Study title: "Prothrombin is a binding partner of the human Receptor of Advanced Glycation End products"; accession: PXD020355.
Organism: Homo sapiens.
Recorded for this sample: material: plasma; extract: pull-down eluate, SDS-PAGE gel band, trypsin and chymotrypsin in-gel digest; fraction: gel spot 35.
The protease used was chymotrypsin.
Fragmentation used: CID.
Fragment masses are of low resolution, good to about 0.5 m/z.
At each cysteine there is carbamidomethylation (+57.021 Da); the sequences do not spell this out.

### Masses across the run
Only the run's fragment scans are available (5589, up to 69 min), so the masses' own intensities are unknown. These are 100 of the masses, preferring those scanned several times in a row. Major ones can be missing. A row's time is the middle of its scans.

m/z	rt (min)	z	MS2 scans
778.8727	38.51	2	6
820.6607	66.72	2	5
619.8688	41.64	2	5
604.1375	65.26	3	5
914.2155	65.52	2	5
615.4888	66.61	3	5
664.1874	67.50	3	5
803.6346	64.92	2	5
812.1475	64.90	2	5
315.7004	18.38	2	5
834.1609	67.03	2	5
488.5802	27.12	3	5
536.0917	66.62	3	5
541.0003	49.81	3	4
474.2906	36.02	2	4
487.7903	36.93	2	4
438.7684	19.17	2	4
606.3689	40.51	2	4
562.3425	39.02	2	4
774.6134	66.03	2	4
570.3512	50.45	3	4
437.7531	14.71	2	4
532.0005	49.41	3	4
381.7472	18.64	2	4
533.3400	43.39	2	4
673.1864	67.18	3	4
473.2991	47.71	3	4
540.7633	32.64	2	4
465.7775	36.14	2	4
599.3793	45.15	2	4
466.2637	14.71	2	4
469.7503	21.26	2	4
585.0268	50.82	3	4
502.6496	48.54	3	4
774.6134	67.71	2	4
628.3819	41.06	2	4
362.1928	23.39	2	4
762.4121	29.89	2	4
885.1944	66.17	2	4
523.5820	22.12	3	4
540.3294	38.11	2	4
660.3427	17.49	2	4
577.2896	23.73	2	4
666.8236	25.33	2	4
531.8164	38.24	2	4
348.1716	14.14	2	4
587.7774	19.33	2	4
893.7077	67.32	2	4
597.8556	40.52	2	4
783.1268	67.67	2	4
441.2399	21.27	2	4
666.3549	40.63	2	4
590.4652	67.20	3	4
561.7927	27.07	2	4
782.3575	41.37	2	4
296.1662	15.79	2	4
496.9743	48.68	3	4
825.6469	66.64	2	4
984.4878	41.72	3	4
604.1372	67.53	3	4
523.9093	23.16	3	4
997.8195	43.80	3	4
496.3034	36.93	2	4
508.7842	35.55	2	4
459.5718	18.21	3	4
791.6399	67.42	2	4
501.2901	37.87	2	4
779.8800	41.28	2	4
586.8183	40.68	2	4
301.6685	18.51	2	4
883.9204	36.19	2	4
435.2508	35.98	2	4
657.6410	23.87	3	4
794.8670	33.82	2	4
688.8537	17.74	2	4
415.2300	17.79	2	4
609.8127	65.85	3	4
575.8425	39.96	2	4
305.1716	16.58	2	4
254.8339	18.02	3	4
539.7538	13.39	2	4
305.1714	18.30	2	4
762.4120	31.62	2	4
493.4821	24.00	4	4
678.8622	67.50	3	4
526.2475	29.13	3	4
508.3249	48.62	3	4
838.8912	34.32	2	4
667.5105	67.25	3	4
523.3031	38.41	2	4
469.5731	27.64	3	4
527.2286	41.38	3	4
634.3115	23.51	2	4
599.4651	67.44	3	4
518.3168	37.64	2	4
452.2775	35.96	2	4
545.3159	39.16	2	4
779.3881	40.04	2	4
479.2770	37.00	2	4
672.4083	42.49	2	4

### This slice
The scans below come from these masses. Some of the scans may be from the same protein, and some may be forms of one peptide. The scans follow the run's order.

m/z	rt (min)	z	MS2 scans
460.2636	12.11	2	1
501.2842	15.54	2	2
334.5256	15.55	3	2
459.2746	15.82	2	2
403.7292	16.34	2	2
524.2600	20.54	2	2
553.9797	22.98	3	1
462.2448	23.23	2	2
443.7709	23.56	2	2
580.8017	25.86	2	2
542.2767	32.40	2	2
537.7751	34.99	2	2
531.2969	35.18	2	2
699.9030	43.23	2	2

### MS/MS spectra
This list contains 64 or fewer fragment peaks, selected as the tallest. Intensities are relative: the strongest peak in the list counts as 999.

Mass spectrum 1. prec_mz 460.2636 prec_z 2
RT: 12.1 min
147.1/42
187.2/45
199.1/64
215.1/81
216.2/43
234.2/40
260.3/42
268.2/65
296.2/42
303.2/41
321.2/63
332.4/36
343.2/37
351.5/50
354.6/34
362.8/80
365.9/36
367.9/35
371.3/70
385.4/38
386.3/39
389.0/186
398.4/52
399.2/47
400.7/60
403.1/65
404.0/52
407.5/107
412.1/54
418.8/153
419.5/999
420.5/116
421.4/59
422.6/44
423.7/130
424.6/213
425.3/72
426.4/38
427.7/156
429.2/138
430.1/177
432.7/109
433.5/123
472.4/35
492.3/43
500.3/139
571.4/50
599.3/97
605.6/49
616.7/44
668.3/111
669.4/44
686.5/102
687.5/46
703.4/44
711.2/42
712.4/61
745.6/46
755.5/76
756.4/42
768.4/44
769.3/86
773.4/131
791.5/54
Best hit: TLREVSSK (prob. 99%)
From: Apolipoprotein B-100 (APOB, P04114)
Annotated peaks: 147.1 [y1+], 187.2 [a2+], 215.1 [b2+], 234.2 [y2+], 303.2 [y3-H2O+], 321.2 [y3+], 371.3 [b3+], 500.3 [b4+], 571.4 [a5+], 599.3 [b5+], 668.3 [b6-H2O+], 686.5 [b6+], 755.5 [b7-H2O+], 773.4 [b7+]

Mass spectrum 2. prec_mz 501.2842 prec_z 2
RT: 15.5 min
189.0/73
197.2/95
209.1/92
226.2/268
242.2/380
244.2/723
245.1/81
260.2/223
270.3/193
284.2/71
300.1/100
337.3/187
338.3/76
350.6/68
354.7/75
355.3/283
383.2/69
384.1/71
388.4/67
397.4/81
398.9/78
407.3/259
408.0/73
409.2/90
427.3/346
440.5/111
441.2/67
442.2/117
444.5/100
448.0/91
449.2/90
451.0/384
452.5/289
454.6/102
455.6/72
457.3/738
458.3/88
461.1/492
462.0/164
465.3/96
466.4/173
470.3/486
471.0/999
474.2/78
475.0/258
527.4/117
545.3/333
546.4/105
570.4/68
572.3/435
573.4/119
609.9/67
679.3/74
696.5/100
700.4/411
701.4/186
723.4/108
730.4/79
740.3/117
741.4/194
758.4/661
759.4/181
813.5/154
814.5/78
Best hit: TSLKDNVPK (prob. 99%)
From: Apolipoprotein B-100 (APOB, P04114)
Annotated peaks: 189.0 [b2+], 226.2 [y2-H2O+], 244.2 [y2+], 284.2 [b3-H2O+], 350.6 [y6++], 407.3 [y7++], 451.0 [y8++], 457.3 [y4+], 458.3 [y4+ iso1], 545.3 [b5+], 546.4 [b5+ iso1], 572.3 [y5+], 573.4 [y5+ iso1], 700.4 [y6+], 701.4 [y6+ iso1], 730.4 [a7+], 740.3 [b7-H2O+], 741.4 [b7-NH3+], 758.4 [b7+], 759.4 [b7+ iso1], 813.5 [y7+], 814.5 [y7+ iso1]

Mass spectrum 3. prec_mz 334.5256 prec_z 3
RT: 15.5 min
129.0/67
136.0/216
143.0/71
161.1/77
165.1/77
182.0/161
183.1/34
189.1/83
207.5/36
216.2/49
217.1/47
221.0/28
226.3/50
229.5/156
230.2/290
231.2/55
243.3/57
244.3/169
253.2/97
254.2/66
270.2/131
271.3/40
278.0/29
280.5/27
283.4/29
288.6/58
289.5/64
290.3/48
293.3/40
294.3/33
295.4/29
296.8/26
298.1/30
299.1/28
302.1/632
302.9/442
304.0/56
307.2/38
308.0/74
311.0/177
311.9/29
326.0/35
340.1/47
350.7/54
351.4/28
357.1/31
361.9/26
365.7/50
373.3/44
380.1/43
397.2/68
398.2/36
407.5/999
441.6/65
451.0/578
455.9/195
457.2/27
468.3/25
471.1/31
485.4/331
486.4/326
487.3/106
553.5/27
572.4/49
The same neutral mass as scan 2, in a different charge state and at about the same time. Recurring here: that scan's b2+, y2+, y5+, y7++ and y8++.
Best hit: TSLKDNVPK (prob. 99%)
From: Apolipoprotein B-100 (APOB, P04114)
Annotated peaks: 189.1 [b2+], 229.5 [y4++], 244.3 [y2+], 302.1 [b3+], 407.5 [y7++], 451.0 [y8++], 572.4 [y5+]

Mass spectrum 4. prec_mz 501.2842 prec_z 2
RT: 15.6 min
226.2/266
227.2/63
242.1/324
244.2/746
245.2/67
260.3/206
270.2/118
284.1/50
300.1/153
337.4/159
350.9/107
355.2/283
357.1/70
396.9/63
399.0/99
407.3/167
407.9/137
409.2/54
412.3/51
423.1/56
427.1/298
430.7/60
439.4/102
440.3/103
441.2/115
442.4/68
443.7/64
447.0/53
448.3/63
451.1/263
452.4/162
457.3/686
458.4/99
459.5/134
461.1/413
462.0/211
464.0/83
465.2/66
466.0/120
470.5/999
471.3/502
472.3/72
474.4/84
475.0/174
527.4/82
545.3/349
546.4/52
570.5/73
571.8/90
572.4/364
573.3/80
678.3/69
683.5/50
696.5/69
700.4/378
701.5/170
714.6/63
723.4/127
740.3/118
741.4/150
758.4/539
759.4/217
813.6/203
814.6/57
The same precursor as scan 2 and at about the same time. Shared peaks include that scan's b7+, y2+, y4+, y5+, y6+, y6++, y7+ and y7++.
Best hit: TSLKDNVPK (prob. 99%)
From: Apolipoprotein B-100 (APOB, P04114)
Annotated peaks: 226.2 [y2-H2O+], 244.2 [y2+], 284.1 [b3-H2O+], 350.9 [y6++], 407.3 [y7++], 412.3 [b4-H2O+], 457.3 [y4+], 458.4 [y4+ iso1], 545.3 [b5+], 546.4 [b5+ iso1], 572.4 [y5+], 573.3 [y5+ iso1], 700.4 [y6+], 701.5 [y6+ iso1], 740.3 [b7-H2O+], 741.4 [b7-NH3+], 758.4 [b7+], 759.4 [b7+ iso1], 813.6 [y7+], 814.6 [y7+ iso1]

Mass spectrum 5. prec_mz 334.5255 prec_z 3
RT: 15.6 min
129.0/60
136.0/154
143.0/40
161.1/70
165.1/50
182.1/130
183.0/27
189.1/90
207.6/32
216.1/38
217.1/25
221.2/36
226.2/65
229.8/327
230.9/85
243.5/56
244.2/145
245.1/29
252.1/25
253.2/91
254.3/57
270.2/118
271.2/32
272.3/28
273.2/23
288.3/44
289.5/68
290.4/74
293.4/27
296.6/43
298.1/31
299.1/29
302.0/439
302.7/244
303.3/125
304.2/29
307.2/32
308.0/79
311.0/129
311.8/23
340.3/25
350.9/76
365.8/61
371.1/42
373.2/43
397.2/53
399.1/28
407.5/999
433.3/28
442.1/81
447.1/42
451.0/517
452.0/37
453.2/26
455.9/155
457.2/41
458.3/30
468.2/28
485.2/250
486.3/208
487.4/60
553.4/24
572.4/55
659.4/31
Same precursor as scan 3 and at about the same time. The peaks in common include that scan's b2+, b3+, y2+, y5+, y7++ and y8++.
Best hit: TSLKDNVPK (prob. 99%)
From: Apolipoprotein B-100 (APOB, P04114)
Annotated peaks: 161.1 [a2+], 189.1 [b2+], 244.2 [y2+], 302.0 [b3+], 407.5 [y7++], 451.0 [y8++], 457.2 [y4+], 572.4 [y5+], 659.4 [b6+]

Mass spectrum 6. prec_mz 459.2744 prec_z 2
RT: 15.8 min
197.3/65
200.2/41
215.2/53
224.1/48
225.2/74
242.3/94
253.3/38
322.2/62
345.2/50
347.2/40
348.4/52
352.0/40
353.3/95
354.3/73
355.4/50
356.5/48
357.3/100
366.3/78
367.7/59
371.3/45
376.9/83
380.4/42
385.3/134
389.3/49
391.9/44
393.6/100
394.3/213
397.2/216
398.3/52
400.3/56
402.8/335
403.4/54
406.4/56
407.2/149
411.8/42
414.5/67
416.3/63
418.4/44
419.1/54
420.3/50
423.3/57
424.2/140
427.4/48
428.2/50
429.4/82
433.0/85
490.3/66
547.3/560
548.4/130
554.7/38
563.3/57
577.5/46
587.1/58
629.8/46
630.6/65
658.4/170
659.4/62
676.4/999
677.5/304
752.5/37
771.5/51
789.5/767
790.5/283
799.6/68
Best hit: KLEGTTRL (prob. 99%)
From: Apolipoprotein B-100 (APOB, P04114)
Annotated peaks: 224.1 [b2-H2O+], 225.2 [b2-NH3+], 242.3 [b2+], 353.3 [b3-H2O+], 389.3 [y3+], 428.2 [b4+], 490.3 [y4+], 547.3 [y5+], 548.4 [y5+ iso1], 658.4 [y6-H2O+], 676.4 [y6+], 677.5 [y6+ iso1], 771.5 [y7-H2O+], 789.5 [y7+], 790.5 [y7+ iso1]

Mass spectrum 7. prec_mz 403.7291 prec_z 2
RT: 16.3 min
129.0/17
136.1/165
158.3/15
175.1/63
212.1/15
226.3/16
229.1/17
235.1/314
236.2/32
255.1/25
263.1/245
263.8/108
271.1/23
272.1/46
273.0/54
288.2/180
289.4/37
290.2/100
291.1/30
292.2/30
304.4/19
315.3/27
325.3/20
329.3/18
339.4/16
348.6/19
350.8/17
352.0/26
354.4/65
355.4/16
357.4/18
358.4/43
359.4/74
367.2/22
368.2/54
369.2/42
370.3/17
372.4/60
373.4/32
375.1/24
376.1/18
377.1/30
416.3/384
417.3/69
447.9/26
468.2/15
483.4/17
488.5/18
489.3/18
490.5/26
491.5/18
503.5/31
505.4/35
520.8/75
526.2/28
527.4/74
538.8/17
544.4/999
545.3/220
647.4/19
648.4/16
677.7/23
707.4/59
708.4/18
Best hit: VYQGAIR (prob. 99%)
From: Apolipoprotein B-100 (APOB, P04114)
Annotated peaks: 136.1 [imm. Y], 175.1 [y1+], 235.1 [a2+], 263.1 [b2+], 271.1 [y2-NH3+], 288.2 [y2+], 416.3 [y4+], 417.3 [y4+ iso1], 527.4 [y5-NH3+], 544.4 [y5+], 545.3 [y5+ iso1], 707.4 [y6+], 708.4 [y6+ iso1]

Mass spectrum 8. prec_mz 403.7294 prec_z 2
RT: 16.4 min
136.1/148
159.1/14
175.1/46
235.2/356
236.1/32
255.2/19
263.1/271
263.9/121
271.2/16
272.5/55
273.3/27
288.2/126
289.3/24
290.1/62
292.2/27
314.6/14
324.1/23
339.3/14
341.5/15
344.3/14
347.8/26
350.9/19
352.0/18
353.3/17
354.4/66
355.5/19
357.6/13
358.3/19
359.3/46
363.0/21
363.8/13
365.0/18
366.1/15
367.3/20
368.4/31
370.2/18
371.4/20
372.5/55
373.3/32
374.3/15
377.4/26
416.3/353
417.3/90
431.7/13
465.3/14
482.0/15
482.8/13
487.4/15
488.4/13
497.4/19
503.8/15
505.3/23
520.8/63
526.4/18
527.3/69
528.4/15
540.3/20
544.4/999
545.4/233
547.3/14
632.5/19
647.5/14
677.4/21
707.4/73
The same precursor as scan 7 and at about the same time. Recurring here: that scan's b2+, y1+, y2+, y4+, y5+ and y6+.
Best hit: VYQGAIR (prob. 99%)
From: Apolipoprotein B-100 (APOB, P04114)
Annotated peaks: 136.1 [imm. Y], 175.1 [y1+], 235.2 [a2+], 263.1 [b2+], 288.2 [y2+], 354.4 [y6++], 359.3 [y3+], 416.3 [y4+], 417.3 [y4+ iso1], 527.3 [y5-NH3+], 528.4 [y5-NH3+ iso1], 544.4 [y5+], 545.4 [y5+ iso1], 707.4 [y6+]

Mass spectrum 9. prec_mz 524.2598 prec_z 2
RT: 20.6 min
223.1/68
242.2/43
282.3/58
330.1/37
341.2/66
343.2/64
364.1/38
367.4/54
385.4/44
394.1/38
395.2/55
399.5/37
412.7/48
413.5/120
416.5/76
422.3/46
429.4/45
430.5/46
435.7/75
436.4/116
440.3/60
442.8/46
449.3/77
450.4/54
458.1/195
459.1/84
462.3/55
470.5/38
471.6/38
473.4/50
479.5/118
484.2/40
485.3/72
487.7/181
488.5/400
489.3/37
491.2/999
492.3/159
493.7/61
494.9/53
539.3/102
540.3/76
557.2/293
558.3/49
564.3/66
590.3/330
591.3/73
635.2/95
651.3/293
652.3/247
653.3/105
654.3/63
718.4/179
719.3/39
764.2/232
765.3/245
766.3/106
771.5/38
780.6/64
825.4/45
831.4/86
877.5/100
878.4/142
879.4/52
Best hit: TDLQVPSCK (prob. 99%)
From: Apolipoprotein B-100 (APOB, P04114)
Annotated peaks: 330.1 [b3+], 394.1 [y3+], 458.1 [b4+], 491.2 [y4+], 492.3 [y4+ iso1], 539.3 [b5-H2O+], 557.2 [b5+], 558.3 [b5+ iso1], 590.3 [y5+], 591.3 [y5+ iso1], 718.4 [y6+], 719.3 [y6+ iso1], 831.4 [y7+]

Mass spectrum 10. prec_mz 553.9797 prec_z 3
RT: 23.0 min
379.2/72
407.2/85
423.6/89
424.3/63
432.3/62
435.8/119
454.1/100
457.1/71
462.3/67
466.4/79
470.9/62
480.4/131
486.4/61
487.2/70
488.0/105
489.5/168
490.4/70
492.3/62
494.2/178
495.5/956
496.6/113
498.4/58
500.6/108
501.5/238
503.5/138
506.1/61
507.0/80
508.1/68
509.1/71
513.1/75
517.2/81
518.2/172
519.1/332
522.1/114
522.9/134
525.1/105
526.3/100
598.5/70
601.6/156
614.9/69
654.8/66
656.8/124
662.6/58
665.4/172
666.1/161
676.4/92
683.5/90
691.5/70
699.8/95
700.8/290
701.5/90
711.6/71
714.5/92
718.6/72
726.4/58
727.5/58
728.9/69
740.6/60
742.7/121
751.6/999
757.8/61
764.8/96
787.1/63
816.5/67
Best hit: SATAQEIIKSQAIATK (prob. 99%)
From: Apolipoprotein B-100 (APOB, P04114)
Annotated peaks: 432.3 [y4+], 480.4 [y9++], 495.5 [y14-H2O+++], 601.6 [y11++], 665.4 [y12++], 700.8 [y13++], 751.6 [y14++], 787.1 [y15++]

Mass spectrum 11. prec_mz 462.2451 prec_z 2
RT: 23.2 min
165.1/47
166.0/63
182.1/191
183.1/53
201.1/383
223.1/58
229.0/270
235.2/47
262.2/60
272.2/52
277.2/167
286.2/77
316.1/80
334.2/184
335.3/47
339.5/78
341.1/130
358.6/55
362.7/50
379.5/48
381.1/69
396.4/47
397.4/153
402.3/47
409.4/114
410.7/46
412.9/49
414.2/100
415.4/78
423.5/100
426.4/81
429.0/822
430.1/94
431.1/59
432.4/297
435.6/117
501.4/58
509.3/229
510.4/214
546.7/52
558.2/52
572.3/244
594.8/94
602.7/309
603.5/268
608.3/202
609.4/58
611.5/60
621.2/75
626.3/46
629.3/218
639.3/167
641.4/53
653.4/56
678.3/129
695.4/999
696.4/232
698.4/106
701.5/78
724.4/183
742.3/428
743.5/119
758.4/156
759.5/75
Best hit: DLSVKAQY (prob. 99%)
From: Apolipoprotein B-100 (APOB, P04114)
Annotated peaks: 182.1 [y1+], 201.1 [a2+], 229.0 [b2+], 316.1 [b3+], 381.1 [y3+], 509.3 [y4+], 608.3 [y5+], 609.4 [y5+ iso1], 678.3 [y6-NH3+], 695.4 [y6+], 696.4 [y6+ iso1], 724.4 [b7-H2O+], 742.3 [b7+], 743.5 [b7+ iso1]

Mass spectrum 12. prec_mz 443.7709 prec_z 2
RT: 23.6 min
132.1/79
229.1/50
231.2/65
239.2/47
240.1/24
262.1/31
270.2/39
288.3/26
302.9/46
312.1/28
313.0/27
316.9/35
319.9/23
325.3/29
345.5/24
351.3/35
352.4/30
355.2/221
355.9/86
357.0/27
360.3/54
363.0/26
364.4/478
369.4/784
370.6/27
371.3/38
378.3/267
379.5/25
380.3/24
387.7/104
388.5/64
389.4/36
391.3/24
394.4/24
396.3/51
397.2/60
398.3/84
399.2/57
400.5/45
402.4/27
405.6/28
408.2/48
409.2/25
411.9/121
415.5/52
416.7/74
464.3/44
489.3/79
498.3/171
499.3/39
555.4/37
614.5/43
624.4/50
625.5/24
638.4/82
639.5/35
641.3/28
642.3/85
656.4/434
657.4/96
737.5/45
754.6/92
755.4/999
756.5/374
Best hit: IREVGTVL (prob. 99%)
From: Apolipoprotein B-100 (APOB, P04114)
Annotated peaks: 132.1 [y1+], 231.2 [y2+], 270.2 [b2+], 369.4 [b7-H2O++], 378.3 [b7++ or y7-H2O++], 387.7 [y7++], 498.3 [b4+], 499.3 [b4+ iso1], 555.4 [b5+], 638.4 [b6-H2O+], 639.5 [b6-H2O+ iso1], 656.4 [b6+], 657.4 [b6+ iso1], 737.5 [b7-H2O+], 755.4 [b7+], 756.5 [b7+ iso1]

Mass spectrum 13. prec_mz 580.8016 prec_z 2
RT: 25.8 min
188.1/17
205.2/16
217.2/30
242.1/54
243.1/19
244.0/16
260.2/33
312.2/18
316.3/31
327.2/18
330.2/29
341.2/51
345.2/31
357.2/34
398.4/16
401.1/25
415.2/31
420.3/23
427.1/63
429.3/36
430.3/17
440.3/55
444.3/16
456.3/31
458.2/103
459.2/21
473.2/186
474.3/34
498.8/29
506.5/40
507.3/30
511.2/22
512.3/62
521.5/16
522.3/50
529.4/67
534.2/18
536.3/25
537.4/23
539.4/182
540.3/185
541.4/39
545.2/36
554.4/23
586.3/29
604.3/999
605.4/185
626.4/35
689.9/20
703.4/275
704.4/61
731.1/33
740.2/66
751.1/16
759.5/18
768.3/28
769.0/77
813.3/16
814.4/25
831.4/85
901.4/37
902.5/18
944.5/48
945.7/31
Compared with scan 9, the neutral mass is about 113.08 Da heavier. The peaks in common include that scan's b3+ and b4+. Shifted by that mass: that scan's y4+ to 604.3 (y5+ here), y5+ to 703.4 (y6+ here), y6+ to 831.4 (y7+ here), y7+ to 944.5 (y8+ here).
Best hit: TDLQVPSCKL (prob. 99%)
From: Apolipoprotein B-100 (APOB, P04114)
Annotated peaks: 217.2 [b2+], 260.2 [y2+], 312.2 [b3-H2O+], 330.2 [b3+], 420.3 [y3+], 440.3 [b4-H2O+], 458.2 [b4+], 459.2 [b4+ iso1], 473.2 [y8++], 539.4 [b5-H2O+], 540.3 [b5-NH3+], 541.4 [b5-NH3+ iso1], 586.3 [y5-H2O+], 604.3 [y5+], 605.4 [y5+ iso1], 626.4 [a6+], 703.4 [y6+], 704.4 [y6+ iso1], 814.4 [y7-NH3+], 831.4 [y7+], 901.4 [b8+], 902.5 [b8+ iso1], 944.5 [y8+], 945.7 [y8+ iso1]

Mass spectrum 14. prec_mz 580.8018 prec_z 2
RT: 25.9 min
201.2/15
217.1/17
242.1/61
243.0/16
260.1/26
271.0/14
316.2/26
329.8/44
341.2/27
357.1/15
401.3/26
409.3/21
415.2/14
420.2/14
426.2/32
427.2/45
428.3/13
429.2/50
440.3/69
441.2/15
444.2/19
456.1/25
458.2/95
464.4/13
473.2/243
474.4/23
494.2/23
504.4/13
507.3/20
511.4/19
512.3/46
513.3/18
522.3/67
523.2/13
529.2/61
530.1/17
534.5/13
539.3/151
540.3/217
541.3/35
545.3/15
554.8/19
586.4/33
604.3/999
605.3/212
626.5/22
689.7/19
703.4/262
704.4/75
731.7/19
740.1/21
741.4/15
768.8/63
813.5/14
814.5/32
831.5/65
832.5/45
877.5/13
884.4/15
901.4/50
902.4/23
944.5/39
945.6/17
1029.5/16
Same precursor as scan 13 and at about the same time. The peaks in common include scan 13's b4+, b8+, y2+, y5+, y6+, y7+, y8+ and y8++.
Best hit: TDLQVPSCKL (prob. 99%)
From: Apolipoprotein B-100 (APOB, P04114)
Annotated peaks: 242.1 [y2-H2O+], 260.1 [y2+], 440.3 [b4-H2O+], 458.2 [b4+], 473.2 [y8++], 507.3 [y4+], 529.2 [a5+], 539.3 [b5-H2O+], 540.3 [b5-NH3+], 541.3 [b5-NH3+ iso1], 586.4 [y5-H2O+], 604.3 [y5+], 605.3 [y5+ iso1], 703.4 [y6+], 704.4 [y6+ iso1], 814.5 [y7-NH3+], 831.5 [y7+], 901.4 [b8+], 902.4 [b8+ iso1], 944.5 [y8+], 945.6 [y8+ iso1]

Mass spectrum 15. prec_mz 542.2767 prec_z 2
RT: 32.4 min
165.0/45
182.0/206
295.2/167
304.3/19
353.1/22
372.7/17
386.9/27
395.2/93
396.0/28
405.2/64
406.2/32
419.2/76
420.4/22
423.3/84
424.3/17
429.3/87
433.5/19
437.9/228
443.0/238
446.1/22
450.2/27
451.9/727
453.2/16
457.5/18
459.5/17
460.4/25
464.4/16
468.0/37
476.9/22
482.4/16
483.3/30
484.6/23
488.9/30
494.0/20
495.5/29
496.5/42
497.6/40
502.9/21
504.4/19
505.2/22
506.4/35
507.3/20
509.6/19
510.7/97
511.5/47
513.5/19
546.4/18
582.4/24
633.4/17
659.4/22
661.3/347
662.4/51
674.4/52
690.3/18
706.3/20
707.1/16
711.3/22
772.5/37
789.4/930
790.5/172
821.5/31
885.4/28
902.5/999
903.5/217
Best hit: DFREIQIY (prob. 99%)
From: Apolipoprotein B-100 (APOB, P04114)
Annotated peaks: 182.0 [y1+], 295.2 [y2+], 395.2 [b6++], 405.2 [y3-H2O+], 419.2 [b3+], 423.3 [y3+], 424.3 [y3+ iso1], 451.9 [b7++], 661.3 [b5+], 662.4 [b5+ iso1], 789.4 [b6+], 790.5 [b6+ iso1], 821.5 [y6+], 885.4 [b7-NH3+], 902.5 [b7+], 903.5 [b7+ iso1]

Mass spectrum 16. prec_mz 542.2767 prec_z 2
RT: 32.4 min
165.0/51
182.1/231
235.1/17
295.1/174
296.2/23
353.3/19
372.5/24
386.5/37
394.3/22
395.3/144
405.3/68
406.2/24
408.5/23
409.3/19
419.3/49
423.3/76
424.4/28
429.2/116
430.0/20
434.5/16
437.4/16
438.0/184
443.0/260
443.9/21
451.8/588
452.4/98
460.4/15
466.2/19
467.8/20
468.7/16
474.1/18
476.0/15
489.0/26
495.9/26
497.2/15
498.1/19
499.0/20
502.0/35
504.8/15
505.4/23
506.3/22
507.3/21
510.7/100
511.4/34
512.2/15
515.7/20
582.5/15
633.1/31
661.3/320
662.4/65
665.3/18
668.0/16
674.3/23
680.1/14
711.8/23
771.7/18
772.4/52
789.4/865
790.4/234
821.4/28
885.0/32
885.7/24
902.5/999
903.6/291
The same precursor as scan 15 and at about the same time. The peaks in common include scan 15's b6+, b6++, b7+, b7++, y1+, y2+, y3+ and y6+.
Best hit: DFREIQIY (prob. 99%)
From: Apolipoprotein B-100 (APOB, P04114)
Annotated peaks: 182.1 [y1+], 295.1 [y2+], 395.3 [b6++], 419.3 [b3+], 423.3 [y3+], 424.4 [y3+ iso1], 443.0 [b7-H2O++], 451.8 [b7++], 661.3 [b5+], 662.4 [b5+ iso1], 772.4 [b6-NH3+], 789.4 [b6+], 790.4 [b6+ iso1], 821.4 [y6+], 902.5 [b7+], 903.6 [b7+ iso1]

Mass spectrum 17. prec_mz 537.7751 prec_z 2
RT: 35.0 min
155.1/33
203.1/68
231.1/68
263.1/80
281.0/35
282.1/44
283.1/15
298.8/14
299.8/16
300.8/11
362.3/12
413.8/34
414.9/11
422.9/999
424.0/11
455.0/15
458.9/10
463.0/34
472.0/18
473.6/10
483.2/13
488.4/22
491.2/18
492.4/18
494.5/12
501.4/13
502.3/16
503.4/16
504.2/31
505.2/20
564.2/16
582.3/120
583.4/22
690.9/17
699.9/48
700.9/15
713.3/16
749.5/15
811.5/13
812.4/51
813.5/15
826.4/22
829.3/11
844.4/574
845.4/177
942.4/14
Best hit: VMPTFHVPF (prob. 99%)
From: Apolipoprotein B-100 (APOB, P04114)
Annotated peaks: 203.1 [a2+], 231.1 [b2+], 263.1 [y2+], 413.8 [y7-H2O++], 422.9 [y7++], 488.4 [y8++], 812.4 [b7+], 813.5 [b7+ iso1], 826.4 [y7-H2O+], 844.4 [y7+], 845.4 [y7+ iso1]

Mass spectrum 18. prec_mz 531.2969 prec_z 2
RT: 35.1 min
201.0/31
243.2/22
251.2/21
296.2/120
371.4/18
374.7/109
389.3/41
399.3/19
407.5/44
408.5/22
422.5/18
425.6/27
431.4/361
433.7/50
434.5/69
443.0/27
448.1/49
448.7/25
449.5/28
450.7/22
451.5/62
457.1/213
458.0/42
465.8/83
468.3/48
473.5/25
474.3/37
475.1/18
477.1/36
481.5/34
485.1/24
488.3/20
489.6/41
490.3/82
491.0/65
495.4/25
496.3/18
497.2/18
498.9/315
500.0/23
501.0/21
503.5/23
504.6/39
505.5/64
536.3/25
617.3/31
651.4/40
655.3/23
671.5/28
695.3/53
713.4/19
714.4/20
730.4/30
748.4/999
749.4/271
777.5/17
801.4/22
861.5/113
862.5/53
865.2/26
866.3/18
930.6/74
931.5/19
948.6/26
Best hit: LSLPDFKEL (prob. 99%)
From: Apolipoprotein B-100 (APOB, P04114)
Annotated peaks: 243.2 [y2-H2O+], 296.2 [b3-H2O+], 374.7 [y6++], 389.3 [y3+], 431.4 [y7++], 465.8 [b8++ or y8-H2O++], 536.3 [y4+], 651.4 [y5+], 655.3 [b6-H2O+], 730.4 [y6-H2O+], 748.4 [y6+], 749.4 [y6+ iso1], 861.5 [y7+], 862.5 [y7+ iso1], 948.6 [y8+]

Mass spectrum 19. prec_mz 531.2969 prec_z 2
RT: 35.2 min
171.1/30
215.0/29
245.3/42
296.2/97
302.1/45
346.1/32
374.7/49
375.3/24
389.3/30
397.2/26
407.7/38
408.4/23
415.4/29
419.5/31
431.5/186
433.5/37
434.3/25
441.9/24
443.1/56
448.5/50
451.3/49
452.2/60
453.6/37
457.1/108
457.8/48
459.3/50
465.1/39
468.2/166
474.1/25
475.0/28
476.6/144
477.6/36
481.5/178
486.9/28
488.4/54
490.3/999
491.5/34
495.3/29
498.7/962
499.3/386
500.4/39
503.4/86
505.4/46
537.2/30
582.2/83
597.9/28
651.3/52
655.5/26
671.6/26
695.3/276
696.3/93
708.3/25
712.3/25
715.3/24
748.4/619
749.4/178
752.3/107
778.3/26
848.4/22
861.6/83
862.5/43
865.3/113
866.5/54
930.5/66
Same precursor as scan 18 and at about the same time. Recurring here: that scan's y3+, y5+, y6+, y7+ and y7++.
Best hit: LSLPDFKEL (prob. 99%)
From: Apolipoprotein B-100 (APOB, P04114)
Annotated peaks: 296.2 [b3-H2O+], 389.3 [y3+], 431.5 [y7++], 651.3 [y5+], 748.4 [y6+], 749.4 [y6+ iso1], 861.6 [y7+], 862.5 [y7+ iso1]

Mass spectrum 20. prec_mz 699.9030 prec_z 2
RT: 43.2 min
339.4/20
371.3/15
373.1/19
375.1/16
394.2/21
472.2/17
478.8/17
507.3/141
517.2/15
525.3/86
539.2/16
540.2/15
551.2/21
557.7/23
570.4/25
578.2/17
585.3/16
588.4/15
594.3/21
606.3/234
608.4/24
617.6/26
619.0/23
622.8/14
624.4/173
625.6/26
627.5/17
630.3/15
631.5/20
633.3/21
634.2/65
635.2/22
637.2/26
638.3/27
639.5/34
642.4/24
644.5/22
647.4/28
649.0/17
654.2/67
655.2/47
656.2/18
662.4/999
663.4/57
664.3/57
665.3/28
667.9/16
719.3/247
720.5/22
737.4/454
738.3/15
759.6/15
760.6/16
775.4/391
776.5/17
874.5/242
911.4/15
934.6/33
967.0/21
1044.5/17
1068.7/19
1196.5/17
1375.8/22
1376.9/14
Best hit: SVPAGIVIPSFQAL (prob. 99%)
From: Apolipoprotein B-100 (APOB, P04114)
Annotated peaks: 394.2 [b5-H2O+], 507.3 [b6-H2O+], 525.3 [b6+], 606.3 [b7-H2O+], 624.4 [b7+], 625.6 [b7+ iso1], 662.4 [y6+], 663.4 [y6+ iso1], 737.4 [b8+], 738.3 [b8+ iso1], 775.4 [y7+], 776.5 [y7+ iso1], 874.5 [y8+]

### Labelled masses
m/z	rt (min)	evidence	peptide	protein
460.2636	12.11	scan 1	TLREVSSK	APOB
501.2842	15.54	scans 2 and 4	TSLKDNVPK	APOB
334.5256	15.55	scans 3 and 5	TSLKDNVPK	APOB
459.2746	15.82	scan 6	KLEGTTRL	APOB
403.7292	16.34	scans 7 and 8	VYQGAIR	APOB
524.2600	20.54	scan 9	TDLQVPSCK	APOB
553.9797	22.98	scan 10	SATAQEIIKSQAIATK	APOB
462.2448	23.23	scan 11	DLSVKAQY	APOB
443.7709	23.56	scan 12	IREVGTVL	APOB
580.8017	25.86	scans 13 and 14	TDLQVPSCKL	APOB
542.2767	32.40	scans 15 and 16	DFREIQIY	APOB
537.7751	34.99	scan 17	VMPTFHVPF	APOB
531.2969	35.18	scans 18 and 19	LSLPDFKEL	APOB
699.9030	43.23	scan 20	SVPAGIVIPSFQAL	APOB

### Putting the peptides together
- Scans 1, 2, 3, 4, 5, 6, 7, 8, 9, 10, 11, 12, 13, 14, 15, 16, 17, 18, 19 and 20: 13 peptides of Apolipoprotein B-100 (APOB, P04114). These scans cover residues 3170-3177, 3315-3323, 3380-3387, 3745-3771, 3870-3883, 4068-4076, 4096-4103, 4115-4121, 4221-4228 and 4470-4485 of its 4563 residues.